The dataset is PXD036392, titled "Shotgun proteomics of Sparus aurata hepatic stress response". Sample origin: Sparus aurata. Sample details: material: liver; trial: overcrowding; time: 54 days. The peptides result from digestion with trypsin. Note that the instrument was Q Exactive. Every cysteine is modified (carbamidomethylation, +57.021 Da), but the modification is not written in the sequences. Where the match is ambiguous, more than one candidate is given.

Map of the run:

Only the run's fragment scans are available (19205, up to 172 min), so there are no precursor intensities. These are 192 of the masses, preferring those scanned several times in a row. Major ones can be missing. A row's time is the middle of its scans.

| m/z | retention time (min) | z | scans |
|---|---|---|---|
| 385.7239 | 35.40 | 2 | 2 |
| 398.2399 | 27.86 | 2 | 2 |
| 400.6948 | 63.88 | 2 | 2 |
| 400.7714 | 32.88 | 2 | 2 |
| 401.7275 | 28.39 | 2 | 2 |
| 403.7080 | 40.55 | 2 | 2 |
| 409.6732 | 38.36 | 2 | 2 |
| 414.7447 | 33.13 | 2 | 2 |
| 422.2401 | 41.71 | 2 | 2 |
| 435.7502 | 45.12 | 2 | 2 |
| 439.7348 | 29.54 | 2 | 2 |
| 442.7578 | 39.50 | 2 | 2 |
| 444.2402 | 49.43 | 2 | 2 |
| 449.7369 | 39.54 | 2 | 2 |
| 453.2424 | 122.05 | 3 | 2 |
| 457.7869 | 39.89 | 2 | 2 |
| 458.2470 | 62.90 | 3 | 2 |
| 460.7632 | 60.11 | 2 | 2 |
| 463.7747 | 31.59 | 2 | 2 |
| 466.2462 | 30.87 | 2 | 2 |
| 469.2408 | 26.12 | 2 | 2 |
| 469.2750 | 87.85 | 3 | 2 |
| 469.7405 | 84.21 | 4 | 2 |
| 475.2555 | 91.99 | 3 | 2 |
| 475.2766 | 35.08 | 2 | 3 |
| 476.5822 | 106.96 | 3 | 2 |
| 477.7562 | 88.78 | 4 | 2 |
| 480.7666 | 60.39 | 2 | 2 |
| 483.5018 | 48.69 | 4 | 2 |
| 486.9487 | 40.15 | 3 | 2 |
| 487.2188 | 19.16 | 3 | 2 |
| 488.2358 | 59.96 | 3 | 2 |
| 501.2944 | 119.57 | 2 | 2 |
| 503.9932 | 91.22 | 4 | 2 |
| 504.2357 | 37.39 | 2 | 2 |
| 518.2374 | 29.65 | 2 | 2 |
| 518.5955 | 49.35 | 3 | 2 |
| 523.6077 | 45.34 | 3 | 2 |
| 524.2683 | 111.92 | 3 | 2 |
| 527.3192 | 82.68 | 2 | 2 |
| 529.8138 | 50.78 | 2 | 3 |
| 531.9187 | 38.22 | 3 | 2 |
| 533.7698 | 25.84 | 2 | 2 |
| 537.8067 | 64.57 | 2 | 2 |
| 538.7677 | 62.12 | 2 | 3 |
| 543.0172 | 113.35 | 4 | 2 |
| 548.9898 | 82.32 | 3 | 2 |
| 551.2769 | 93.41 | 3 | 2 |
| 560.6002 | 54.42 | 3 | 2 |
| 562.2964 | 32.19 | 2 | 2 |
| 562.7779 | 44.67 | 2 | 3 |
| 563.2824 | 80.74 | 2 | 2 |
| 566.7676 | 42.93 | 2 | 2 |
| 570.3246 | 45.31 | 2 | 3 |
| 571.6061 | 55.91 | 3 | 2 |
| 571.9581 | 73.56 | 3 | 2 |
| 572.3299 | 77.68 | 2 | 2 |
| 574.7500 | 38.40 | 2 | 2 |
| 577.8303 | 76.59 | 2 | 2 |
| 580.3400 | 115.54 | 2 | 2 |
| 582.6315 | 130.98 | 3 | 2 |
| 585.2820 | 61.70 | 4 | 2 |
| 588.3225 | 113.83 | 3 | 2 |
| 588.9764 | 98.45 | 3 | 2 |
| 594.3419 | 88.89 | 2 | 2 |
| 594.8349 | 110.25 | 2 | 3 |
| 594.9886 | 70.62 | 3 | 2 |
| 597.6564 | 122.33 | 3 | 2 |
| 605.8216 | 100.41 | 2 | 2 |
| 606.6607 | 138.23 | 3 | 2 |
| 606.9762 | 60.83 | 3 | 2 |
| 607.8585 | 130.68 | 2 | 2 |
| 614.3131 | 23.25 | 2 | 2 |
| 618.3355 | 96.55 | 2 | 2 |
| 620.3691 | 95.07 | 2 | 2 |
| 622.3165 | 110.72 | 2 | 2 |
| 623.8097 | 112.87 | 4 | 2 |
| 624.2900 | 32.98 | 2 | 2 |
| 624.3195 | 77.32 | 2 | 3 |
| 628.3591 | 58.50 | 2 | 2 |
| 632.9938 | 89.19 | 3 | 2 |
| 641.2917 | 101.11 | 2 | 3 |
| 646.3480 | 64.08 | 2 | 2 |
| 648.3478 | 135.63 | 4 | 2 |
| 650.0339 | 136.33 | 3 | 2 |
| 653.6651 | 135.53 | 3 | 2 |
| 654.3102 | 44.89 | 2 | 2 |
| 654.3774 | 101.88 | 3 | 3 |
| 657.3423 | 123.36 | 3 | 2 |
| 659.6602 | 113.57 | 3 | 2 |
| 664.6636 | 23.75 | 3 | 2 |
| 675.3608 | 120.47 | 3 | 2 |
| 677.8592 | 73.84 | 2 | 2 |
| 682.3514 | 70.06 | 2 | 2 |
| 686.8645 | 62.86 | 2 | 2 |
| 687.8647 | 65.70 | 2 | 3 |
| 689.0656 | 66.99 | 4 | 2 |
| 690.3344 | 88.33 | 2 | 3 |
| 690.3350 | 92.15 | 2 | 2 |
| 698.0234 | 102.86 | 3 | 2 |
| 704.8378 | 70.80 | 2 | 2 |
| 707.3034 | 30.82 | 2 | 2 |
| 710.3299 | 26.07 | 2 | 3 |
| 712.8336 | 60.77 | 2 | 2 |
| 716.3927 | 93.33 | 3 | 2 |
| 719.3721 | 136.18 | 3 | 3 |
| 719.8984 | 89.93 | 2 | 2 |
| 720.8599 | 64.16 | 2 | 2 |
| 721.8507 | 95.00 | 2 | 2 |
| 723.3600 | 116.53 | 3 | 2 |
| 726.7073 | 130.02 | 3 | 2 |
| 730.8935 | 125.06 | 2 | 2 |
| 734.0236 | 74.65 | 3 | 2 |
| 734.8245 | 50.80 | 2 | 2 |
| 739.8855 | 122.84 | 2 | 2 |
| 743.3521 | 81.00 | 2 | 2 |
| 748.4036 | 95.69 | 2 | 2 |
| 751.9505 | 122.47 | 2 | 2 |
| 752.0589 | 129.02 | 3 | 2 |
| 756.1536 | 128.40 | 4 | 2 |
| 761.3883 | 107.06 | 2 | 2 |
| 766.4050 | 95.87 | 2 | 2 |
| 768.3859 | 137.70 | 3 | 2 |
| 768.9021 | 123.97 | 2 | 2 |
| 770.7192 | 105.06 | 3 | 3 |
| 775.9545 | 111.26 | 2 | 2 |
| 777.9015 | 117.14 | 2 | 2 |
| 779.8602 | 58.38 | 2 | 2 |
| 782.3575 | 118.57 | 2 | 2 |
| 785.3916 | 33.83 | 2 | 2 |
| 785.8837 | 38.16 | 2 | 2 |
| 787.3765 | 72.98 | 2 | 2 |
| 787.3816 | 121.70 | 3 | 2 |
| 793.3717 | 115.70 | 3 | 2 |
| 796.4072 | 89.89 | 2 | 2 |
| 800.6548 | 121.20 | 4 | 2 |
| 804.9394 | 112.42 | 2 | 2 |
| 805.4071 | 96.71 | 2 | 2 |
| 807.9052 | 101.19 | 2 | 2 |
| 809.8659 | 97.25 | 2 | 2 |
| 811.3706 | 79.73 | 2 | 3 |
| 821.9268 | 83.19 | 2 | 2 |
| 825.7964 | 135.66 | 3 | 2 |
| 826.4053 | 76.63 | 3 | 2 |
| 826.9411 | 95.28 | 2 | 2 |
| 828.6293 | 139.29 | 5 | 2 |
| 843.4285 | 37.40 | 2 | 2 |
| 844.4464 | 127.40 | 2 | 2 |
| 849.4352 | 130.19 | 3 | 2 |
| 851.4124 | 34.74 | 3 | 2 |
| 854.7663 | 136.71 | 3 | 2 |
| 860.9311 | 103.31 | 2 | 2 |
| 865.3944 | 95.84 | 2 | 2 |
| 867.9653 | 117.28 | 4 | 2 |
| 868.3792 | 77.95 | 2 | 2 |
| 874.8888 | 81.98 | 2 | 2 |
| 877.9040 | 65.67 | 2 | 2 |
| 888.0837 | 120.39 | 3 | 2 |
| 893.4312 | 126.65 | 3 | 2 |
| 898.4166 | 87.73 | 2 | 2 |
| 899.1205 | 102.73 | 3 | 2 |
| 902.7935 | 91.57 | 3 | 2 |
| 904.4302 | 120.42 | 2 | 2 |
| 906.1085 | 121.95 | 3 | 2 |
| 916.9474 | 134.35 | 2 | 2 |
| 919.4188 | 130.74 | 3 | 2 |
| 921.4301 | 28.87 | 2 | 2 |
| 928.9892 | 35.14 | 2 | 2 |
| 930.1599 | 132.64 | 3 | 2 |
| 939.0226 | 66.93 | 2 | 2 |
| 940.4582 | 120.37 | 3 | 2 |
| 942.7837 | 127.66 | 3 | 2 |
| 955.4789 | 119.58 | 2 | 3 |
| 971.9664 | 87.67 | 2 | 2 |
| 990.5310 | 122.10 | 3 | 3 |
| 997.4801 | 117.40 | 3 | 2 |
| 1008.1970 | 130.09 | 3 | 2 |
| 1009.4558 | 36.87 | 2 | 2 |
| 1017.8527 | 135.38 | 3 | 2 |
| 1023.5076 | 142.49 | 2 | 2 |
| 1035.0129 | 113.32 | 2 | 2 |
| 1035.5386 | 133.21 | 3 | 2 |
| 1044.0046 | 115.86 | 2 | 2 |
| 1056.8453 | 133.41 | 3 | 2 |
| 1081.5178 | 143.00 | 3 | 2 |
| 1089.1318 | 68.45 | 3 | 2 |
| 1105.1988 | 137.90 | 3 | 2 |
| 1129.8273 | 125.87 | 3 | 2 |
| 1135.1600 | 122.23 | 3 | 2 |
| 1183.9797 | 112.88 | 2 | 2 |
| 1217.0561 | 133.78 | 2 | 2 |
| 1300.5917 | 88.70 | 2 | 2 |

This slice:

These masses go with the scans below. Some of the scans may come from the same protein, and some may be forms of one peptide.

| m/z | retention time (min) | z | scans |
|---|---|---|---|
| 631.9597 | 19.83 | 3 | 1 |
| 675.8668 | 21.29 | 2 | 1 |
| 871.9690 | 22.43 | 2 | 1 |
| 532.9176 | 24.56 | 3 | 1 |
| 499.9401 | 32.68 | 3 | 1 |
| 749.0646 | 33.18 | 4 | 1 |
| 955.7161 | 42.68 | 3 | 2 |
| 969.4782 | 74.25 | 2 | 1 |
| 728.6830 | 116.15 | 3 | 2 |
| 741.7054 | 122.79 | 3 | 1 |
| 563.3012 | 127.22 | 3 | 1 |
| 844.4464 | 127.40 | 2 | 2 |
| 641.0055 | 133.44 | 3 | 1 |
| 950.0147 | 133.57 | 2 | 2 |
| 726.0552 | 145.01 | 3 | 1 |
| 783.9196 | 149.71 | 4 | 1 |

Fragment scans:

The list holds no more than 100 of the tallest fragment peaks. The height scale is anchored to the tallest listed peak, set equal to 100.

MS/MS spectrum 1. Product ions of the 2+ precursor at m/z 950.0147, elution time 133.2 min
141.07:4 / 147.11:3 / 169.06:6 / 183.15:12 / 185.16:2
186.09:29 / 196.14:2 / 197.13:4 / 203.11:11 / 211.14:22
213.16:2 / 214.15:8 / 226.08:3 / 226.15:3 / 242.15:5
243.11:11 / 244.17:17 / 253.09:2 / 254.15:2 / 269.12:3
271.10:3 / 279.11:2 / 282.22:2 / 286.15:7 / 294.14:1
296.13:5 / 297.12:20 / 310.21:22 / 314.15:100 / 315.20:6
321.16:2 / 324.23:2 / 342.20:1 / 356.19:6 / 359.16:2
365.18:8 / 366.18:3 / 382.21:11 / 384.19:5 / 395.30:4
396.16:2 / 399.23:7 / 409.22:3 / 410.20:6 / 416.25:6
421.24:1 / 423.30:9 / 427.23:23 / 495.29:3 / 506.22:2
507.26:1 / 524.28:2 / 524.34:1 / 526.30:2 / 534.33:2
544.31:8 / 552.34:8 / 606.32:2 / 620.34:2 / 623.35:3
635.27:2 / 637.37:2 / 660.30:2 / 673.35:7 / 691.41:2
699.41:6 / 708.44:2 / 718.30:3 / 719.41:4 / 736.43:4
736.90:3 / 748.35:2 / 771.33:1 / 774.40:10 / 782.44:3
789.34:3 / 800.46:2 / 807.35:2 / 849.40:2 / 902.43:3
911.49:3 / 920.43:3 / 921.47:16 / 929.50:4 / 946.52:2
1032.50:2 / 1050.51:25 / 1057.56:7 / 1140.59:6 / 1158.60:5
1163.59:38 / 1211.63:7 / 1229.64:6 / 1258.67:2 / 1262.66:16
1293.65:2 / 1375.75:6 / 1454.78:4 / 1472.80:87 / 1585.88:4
Candidate: ANQLPLVIEFTEQTAPK (confident)
From: Protein disulfide-isomerase (P4HB, A0A671TLY7)
Assigned peaks: y1 (147.11); b2-17 (169.06); internal-LP-28 (183.15); internal-LV-28 (185.16); b2 (186.09); internal-LP (211.14); internal-LV (213.16); internal-QL-28 (214.15); y2-18 (226.15); internal-QL (242.15); internal-NQ (243.11); y2 (244.17); a3 (286.15); b3-18 (296.13); b3-17 (297.12); internal-PLV (310.21); b3 (314.15); y3 (315.20); internal-LPL (324.23); internal-VIE (342.20); internal-NQL (356.19); internal-TEQ (359.16); a4 (399.23); b4-18 (409.22); b4-17 (410.20); y4 (416.25); internal-LPLV (423.30); b4 (427.23); internal-FTEQ (506.22); b5-17 (507.26); b5 (524.28); y5-18 (526.30); y5 (544.31); internal-PLVIE (552.34); b6-17 (620.34); b6 (637.37); y6 (673.35); internal-PLVIEF (699.41); a7 (708.44); b7-17 (719.41); b7 (736.43); y13(2+) (736.90); y7 (774.40); y8 (921.47); y9-18 (1032.50); y9 (1050.51); y10 (1163.59); y11 (1262.66); y12 (1375.75); y13-18 (1454.78); y13 (1472.80); y14 (1585.88)

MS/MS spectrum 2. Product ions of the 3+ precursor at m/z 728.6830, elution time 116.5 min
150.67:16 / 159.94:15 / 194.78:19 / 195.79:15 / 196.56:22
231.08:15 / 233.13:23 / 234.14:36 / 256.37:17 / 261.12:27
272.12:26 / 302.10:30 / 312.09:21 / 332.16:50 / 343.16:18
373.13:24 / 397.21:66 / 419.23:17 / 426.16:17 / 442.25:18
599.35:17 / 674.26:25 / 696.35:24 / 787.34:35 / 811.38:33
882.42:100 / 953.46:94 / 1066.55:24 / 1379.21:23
Candidate: AAEATDDIPYAIAADDAIYSK (confident)
From: Protein disulfide-isomerase (P4HB, A0A671TLY7)
Assigned peaks: internal-PY-28 (233.13); y2 (234.14); internal-PY (261.12); b3 (272.12); internal-ADD (302.10); internal-PYA (332.16); b4 (343.16); internal-AADD (373.13); y3 (397.21); internal-YAIA (419.23); b7 (674.26); y6 (696.35); b8 (787.34); y7 (811.38); y8 (882.42); y9 (953.46); y10 (1066.55)

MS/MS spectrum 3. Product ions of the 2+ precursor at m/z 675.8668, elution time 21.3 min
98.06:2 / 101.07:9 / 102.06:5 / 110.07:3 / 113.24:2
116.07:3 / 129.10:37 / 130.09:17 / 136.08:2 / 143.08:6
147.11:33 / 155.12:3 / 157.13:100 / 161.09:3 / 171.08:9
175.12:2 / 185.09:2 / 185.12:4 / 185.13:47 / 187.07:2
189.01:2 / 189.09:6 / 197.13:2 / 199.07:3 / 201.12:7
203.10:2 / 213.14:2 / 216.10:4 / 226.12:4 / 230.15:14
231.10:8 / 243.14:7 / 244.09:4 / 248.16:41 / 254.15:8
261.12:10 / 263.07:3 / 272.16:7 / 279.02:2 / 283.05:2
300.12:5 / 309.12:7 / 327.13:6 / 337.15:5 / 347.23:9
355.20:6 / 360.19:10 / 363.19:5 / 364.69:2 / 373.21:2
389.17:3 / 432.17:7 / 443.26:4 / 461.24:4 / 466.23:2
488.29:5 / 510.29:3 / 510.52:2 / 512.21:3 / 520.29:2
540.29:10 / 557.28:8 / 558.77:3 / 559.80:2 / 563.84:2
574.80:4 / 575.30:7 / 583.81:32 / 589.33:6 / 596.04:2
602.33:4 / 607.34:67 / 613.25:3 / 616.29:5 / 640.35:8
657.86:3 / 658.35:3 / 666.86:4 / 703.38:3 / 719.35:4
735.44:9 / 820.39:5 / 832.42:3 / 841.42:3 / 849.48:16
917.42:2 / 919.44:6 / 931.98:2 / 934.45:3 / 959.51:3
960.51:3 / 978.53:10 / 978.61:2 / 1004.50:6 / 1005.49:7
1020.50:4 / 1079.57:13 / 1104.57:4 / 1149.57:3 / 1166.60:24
Candidate: ALSTENKPYVTK (confident)
From: Spectrin alpha chain, non-erythrocytic 1 (SPTAN1, A0A671Y1K4)
Assigned peaks: immonium E (102.06); y1-18 (129.10); y1-17 (130.09); immonium Y (136.08); y1 (147.11); a2 (157.13); internal-ST-28 (161.09); internal-ST-18 (171.08); b2 (185.13); internal-ST (189.09); internal-LS (201.12); internal-TE-28 (203.10); internal-EN-28 (216.10); y2-18 (230.15); internal-TE (231.10); internal-NK (243.14); internal-EN (244.09); y2 (248.16); b3-18 (254.15); internal-PY (261.12); b3 (272.16); y3 (347.23); b4-18 (355.20); internal-PYV (360.19); b4 (373.21); internal-STEN (432.17); internal-PYVT (461.24); internal-KPYV (488.29); y4 (510.29); y9(2+) (540.29); y10-18(2+) (574.80); y10-17(2+) (575.30); y10(2+) (583.81); y5-18 (589.33); y5 (607.34); b6 (616.29); y11(2+) (640.35); p-18(2+) (666.86); y6 (735.44); y7 (849.48); y8-18 (960.51); y8 (978.53); b9 (1004.50); y9 (1079.57); y10-17 (1149.57); y10 (1166.60)

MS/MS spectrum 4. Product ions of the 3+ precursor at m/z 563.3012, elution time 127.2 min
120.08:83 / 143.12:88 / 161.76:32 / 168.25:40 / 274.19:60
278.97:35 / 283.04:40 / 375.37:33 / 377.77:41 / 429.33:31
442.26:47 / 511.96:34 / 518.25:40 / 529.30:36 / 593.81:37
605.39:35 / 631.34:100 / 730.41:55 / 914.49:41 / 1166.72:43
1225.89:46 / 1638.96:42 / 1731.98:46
Candidate: AVFVDLEPSVIDEVR (probable)
From: a variant or close relative of Tubulin alpha chain (TUBA4A, A0A671YEZ2)
Assigned peaks: immonium F (120.08); a2 (143.12); y2 (274.19); y4 (518.25); y5 (631.34); y6 (730.41); y8 (914.49)

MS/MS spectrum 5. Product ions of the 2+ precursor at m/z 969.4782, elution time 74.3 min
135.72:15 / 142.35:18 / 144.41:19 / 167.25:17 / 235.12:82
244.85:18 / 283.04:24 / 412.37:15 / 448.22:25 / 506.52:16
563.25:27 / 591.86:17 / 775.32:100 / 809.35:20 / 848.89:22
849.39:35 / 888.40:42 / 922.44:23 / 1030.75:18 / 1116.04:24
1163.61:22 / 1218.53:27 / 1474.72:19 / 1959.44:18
Candidate: LKPHLMSQDIPDDWDK (probable)
From: Protein disulfide-isomerase (P4HB, A0A671TLY7)
Assigned peaks: y3 (448.22); y4 (563.25); y6 (775.32); y14(2+) (848.89); y14(2+) 13C (849.39); y7 (888.40); b10 (1163.61); y10 (1218.53)

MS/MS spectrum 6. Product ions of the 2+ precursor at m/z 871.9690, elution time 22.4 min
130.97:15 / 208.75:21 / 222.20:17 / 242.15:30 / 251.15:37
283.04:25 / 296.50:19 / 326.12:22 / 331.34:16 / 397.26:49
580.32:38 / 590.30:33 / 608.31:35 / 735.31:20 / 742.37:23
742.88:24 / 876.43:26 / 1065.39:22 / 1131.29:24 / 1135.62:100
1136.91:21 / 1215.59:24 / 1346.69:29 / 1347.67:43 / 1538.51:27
Candidate: LQQTHPQNASQIHLK (probable)
From: Spectrin alpha chain, non-erythrocytic 1 (SPTAN1, A0A671Y1K4)
Assigned peaks: b2 (242.15); internal-IH (251.15); y3 (397.26); a5 (580.32); b5-18 (590.30); b5 (608.31); b13(2+) (742.37); y13-17(2+) (742.88); y10 (1135.62); b11-18 (1215.59); b12 (1346.69)

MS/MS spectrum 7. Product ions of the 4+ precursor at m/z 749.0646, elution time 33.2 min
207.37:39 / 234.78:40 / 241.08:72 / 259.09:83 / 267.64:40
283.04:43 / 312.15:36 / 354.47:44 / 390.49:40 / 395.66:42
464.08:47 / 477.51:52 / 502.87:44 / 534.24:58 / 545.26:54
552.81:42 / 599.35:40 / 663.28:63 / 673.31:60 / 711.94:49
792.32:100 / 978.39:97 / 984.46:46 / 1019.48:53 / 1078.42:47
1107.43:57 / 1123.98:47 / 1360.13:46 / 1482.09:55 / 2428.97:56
Candidate: KTDEAQPDVKEEEEEEEGEEEEEEK (probable)
From: Calnexin (CANX, A0A671UDM8)
Assigned peaks: internal-PDV (312.15); y4 (534.24); b5 (545.26); y5 (663.28); b6 (673.31); y6 (792.32); y8 (978.39); b9 (984.46); y9 (1107.43)

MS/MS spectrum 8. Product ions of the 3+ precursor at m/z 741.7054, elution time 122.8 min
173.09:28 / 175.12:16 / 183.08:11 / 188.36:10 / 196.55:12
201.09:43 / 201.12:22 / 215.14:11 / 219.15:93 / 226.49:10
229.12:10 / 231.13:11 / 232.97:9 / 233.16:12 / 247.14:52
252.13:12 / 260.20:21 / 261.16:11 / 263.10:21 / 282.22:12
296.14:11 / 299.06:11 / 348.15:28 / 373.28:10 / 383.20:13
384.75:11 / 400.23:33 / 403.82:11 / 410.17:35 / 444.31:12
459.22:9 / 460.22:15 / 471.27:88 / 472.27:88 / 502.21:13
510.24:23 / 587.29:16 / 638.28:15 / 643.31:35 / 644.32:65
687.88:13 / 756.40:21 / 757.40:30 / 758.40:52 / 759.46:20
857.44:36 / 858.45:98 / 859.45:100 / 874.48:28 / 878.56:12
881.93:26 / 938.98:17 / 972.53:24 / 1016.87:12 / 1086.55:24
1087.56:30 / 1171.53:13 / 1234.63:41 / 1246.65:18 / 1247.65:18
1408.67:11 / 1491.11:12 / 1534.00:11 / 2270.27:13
Candidate: EAFLASDDKGDSLDSVEALIK (confident)
From: Spectrin alpha chain, non-erythrocytic 1 (SPTAN1, A0A671Y1K4)
Assigned peaks: a2 (173.09); b2-18 (183.08); b2 (201.09); y2 (260.20); b3 (348.15); y3 (373.28); y4 (444.31); y13(2+) (687.88); y7 (759.46); y8 (874.48); y17(2+) (881.93); y12 (1246.65); y12 13C (1247.65)

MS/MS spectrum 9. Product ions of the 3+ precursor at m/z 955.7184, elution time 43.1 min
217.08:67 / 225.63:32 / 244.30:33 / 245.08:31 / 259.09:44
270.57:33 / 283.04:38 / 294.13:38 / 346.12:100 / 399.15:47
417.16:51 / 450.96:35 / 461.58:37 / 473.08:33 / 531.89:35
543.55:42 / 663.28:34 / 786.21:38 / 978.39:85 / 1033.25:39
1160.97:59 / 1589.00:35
Against scan 7, the neutral mass is about 128.10 Da lighter. Recurring here: that scan's y5 and y8. Shifted by that mass: scan 7's b5 to 417.16 (b4 here).
Candidate: TDEAQPDVKEEEEEEEGEEEEEEK (probable)
From: Calnexin (CANX, A0A671UDM8)
Assigned peaks: b2 (217.08); internal-DE (245.08); internal-EE (259.09); b3 (346.12); b4-18 (399.15); b4 (417.16); y5 (663.28); y8 (978.39); y19(2+) (1160.97)

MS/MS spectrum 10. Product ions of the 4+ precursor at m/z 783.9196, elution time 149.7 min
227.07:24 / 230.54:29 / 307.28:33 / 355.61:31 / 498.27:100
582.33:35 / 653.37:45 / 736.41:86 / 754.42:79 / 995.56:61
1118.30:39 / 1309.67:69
Candidate: RTGPAVATLAGVSEAESLIADNEVAVIGFFK (possible)
From: Protein disulfide-isomerase (P4HB, A0A671TLY7), if the peptide is right
Assigned peaks: y4 (498.27); b6 (582.33); b7 (653.37); b8-18 (736.41); b8 (754.42); b11 (995.56); y12 (1309.67)

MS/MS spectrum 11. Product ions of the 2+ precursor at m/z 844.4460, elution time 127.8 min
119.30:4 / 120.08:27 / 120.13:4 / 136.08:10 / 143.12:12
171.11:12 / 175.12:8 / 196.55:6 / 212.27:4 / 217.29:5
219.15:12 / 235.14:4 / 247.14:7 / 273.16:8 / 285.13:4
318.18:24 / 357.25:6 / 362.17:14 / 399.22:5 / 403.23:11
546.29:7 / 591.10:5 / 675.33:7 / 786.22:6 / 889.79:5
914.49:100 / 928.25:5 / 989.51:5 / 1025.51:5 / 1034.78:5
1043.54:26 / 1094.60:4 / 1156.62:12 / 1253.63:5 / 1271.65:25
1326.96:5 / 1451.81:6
Candidate: AVFVDLEPSVIDEVR (confident)
From: a variant or close relative of Tubulin alpha chain (TUBA4A, A0A671YEZ2)
Assigned peaks: immonium F (120.08); a2 (143.12); b2 (171.11); y1 (175.12); internal-VF-28 (219.15); internal-VF (247.14); b3 (318.18); internal-FVD (362.17); y3 (403.23); y8 (914.49); y9 (1043.54); y10 (1156.62); y11-18 (1253.63); y11 (1271.65)

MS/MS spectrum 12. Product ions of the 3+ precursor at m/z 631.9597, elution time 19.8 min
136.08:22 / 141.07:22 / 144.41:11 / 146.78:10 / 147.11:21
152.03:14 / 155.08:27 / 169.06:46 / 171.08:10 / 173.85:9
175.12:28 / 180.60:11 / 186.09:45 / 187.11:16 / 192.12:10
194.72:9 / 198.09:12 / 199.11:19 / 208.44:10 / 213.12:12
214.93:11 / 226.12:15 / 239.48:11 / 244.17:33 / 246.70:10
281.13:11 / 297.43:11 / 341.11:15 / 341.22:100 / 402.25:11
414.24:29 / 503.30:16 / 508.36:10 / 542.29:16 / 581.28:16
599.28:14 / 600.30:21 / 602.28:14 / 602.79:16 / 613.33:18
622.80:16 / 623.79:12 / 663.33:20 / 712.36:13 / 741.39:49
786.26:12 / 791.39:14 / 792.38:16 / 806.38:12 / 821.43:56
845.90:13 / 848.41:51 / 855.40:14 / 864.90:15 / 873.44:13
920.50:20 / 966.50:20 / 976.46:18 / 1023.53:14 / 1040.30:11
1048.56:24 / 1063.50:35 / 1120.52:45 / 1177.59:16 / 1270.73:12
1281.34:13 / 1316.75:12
Candidate: GQGDNSGTEGAVSQQHPPK (probable)
From: Zinc finger, C3HC-type containing 1 (ZC3HC1, A0A671YV78)
Assigned peaks: y1 (147.11); b2-17 (169.06); b2 (186.09); y2 (244.17); b4-17 (341.11); y3 (341.22); y7 (821.43); y17-18(2+) (845.90); y8 (920.50); y10 (1048.56); y11 (1177.59)

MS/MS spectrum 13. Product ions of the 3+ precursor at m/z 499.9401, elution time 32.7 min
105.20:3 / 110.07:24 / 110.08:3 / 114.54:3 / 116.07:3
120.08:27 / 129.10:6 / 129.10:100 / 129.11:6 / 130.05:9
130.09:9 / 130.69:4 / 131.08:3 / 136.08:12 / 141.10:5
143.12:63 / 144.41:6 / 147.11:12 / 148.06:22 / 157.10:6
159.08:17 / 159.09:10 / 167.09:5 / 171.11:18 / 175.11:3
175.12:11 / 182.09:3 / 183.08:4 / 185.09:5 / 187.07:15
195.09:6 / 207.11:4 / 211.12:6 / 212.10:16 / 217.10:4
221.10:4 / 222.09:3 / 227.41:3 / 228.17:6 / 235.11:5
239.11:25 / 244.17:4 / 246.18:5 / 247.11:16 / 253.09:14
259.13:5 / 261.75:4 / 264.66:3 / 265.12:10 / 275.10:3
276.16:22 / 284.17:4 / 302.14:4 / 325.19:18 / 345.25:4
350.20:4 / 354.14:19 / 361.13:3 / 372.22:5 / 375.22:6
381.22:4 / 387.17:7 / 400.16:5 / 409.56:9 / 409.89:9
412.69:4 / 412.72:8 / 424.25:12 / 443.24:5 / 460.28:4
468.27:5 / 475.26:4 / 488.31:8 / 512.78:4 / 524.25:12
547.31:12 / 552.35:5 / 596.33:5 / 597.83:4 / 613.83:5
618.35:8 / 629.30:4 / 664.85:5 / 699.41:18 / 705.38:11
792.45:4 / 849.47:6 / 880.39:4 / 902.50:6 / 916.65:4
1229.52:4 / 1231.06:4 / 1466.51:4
Candidate: AVTHDFKPNIVKE (confident)
From: Beta-ureidopropionase (UPB1, A0A671XIF1)
Assigned peaks: immonium H (110.07); immonium F (120.08); y1-18 (130.05); a2 (143.12); y1 (148.06); b2 (171.11); a3 (244.17); y2-17 (259.13); y2 (276.16); internal-PNI (325.19); y6(2+) (350.20); internal-THD (354.14); y3 (375.22); internal-HDF (400.16); y10(3+) (409.56); y10(3+) 13C (409.89); internal-PNIV (424.25); y11(3+) (443.24); y4 (488.31); b5 (524.25); internal-PNIVK (552.35); y10(2+) (613.83); y6 (699.41); y12-17(2+) (705.38)

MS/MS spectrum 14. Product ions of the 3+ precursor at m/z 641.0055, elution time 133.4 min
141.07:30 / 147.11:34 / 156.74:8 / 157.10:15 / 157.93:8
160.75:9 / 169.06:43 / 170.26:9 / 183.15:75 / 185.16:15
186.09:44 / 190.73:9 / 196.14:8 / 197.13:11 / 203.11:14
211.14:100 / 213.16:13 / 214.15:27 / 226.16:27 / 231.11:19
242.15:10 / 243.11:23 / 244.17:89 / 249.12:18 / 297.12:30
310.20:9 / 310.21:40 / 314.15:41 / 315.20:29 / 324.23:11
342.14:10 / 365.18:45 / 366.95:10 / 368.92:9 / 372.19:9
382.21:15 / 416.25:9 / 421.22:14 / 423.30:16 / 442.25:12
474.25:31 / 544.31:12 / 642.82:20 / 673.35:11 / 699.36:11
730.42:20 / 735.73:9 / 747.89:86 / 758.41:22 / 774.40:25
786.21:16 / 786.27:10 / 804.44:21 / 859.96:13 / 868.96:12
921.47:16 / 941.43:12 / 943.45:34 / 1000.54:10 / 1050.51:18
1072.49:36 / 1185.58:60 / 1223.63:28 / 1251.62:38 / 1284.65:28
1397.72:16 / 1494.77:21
Against scan 1, this peptide measures about 21.98 Da heavier. Recurring here: scan 1's y1, y2, y3, y4, y5, y6, y7 and y8. Moved by the same mass: scan 1's y9 to 1072.49, y10 to 1185.58, y11 to 1284.65, y12 to 1397.72, y13 to 1494.77.
Candidate: ANQLPLVIEFTEQTAPK, carrying a sodium ion in place of a proton (+21.982 Da) at an undetermined site (probable)
From: Protein disulfide-isomerase (P4HB, A0A671TLY7)
Assigned peaks: y1 (147.11); b2-17 (169.06); internal-LP-28 (183.15); internal-LV-28 (185.16); b2 (186.09); internal-LP (211.14); internal-LV (213.16); internal-QL-28 (214.15); y2-18 (226.16); internal-FT-18 (231.11); internal-QL (242.15); internal-NQ (243.11); y2 (244.17); internal-FT (249.12); b3-17 (297.12); internal-PLV (310.21); b3 (314.15); y3 (315.20); internal-LPL (324.23); y4 (416.25); internal-LPLV (423.30); y5 (544.31); y11(2+) (642.82); y6 (673.35); y13(2+) (747.89); y7 (774.40); y14(2+) (804.44); y15-17(2+) (859.96); y8 (921.47); b9 (1000.54); y9 (1072.49); y10 (1185.58); y11 (1284.65); y12 (1397.72); y13 (1494.77)

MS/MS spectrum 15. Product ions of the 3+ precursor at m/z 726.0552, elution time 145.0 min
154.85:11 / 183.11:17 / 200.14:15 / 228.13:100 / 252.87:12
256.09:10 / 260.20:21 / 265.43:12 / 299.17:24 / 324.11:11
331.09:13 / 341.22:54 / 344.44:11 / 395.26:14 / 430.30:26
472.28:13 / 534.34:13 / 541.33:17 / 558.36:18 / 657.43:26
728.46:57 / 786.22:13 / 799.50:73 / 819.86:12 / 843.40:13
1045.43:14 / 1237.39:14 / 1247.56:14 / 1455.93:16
Candidate: LNLVGSEDYGDTLAAVQGLLK (probable)
From: Spectrin alpha chain, non-erythrocytic 1 (SPTAN1, A0A671Y1K4)
Assigned peaks: a2 (200.14); b2 (228.13); y2 (260.20); internal-AVQ (299.17); b3 (341.22); y4 (430.30); y5-17 (541.33); y5 (558.36); y6 (657.43); y7 (728.46); y8 (799.50)

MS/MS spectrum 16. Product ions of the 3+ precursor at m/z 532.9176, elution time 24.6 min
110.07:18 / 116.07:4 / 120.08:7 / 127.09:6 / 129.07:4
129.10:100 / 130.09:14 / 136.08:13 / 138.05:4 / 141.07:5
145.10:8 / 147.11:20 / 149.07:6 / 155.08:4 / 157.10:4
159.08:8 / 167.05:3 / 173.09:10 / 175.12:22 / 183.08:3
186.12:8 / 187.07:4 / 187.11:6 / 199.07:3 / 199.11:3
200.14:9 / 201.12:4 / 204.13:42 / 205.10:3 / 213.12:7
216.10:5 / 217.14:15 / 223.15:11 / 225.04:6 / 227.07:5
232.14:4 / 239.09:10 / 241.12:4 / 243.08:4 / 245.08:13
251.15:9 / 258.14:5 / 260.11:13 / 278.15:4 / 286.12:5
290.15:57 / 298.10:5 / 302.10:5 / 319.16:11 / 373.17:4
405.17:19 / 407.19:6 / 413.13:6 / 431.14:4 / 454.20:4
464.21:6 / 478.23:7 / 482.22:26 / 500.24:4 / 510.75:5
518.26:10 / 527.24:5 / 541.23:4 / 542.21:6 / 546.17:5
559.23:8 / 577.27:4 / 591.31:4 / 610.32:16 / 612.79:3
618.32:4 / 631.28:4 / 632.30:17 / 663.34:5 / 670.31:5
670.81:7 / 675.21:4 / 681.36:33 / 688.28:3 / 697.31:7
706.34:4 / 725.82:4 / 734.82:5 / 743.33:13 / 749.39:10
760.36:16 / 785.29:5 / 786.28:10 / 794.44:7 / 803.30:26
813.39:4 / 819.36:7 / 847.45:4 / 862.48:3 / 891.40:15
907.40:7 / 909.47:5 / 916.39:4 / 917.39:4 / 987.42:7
Candidate: KEDADEDIAKYDGK (confident)
From: Calnexin (CANX, A0A671UDM8)
Assigned peaks: y1-18 (129.10); y1-17 (130.09); immonium Y (136.08); y1 (147.11); y2-18 (186.12); y2-17 (187.11); y2 (204.13); b2-17 (241.12); b2 (258.14); internal-DAD (302.10); y3 (319.16); b3 (373.17); internal-KYD (407.19); internal-EDAD (431.14); y4-18 (464.21); internal-AKYD (478.23); y4 (482.22); y9-18(2+) (510.75); p-17(3+) (527.24); b5-18 (541.23); b5-17 (542.21); b5 (559.23); y10(2+) (577.27); y5 (610.32); y11(2+) (612.79); b11-17(2+) (631.28); y6-18 (663.34); y12(2+) (670.31); y12(2+) 13C (670.81); y6 (681.36); b6 (688.28); b12(2+) (697.31); b13(2+) (725.82); y13(2+) (734.82); b7-18 (785.29); b7-17 (786.28); y7 (794.44); b7 (803.30); y8 (909.47); b8 (916.39); b8 13C (917.39); b9 (987.42)

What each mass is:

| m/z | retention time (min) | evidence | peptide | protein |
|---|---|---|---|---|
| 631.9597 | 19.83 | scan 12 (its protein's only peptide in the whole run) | GQGDNSGTEGAVSQQHPPK | ZC3HC1 (rests on one peptide) |
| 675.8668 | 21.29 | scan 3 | ALSTENKPYVTK | SPTAN1 |
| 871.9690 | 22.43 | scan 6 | LQQTHPQNASQIHLK | SPTAN1 |
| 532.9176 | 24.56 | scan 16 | KEDADEDIAKYDGK | CANX |
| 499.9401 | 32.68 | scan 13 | AVTHDFKPNIVKE | UPB1 |
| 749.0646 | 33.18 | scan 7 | KTDEAQPDVKEEEEEEEGEEEEEEK | CANX |
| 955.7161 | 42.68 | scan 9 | TDEAQPDVKEEEEEEEGEEEEEEK | CANX |
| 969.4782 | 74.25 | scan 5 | LKPHLMSQDIPDDWDK | P4HB |
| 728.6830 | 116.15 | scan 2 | AAEATDDIPYAIAADDAIYSK | P4HB |
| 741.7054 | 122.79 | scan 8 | EAFLASDDKGDSLDSVEALIK | SPTAN1 |
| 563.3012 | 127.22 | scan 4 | AVFVDLEPSVIDEVR | a variant or close relative of TUBA4A |
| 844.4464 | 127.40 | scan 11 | AVFVDLEPSVIDEVR | a variant or close relative of TUBA4A |
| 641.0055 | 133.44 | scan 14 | ANQLPLVIEFTEQTAPK with a sodium ion in place of a proton (+21.982 Da) (unlocalised) | P4HB |
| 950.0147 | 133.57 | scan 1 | ANQLPLVIEFTEQTAPK | P4HB |
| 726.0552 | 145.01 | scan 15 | LNLVGSEDYGDTLAAVQGLLK | SPTAN1 |
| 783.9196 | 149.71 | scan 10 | RTGPAVATLAGVSEAESLIADNEVAVIGFFK (uncertain) | P4HB, if the peptide is right |

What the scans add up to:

- Scans 1, 2, 5 and 14: 3 peptides of Protein disulfide-isomerase (P4HB, A0A671TLY7). These scans cover residues 173-193, 229-245 and 349-364 of its 513 residues. Scan 10 may belong here too.
- Scans 3, 6, 8 and 15: 4 peptides of Spectrin alpha chain, non-erythrocytic 1 (SPTAN1, A0A671Y1K4). These scans cover residues 344-358, 1490-1510, 1920-1940 and 2445-2456 of its 2502 residues.
- Scans 7, 9 and 16: 3 peptides of Calnexin (CANX, A0A671UDM8). These scans cover residues 110-123 and 539-563 of its 611 residues.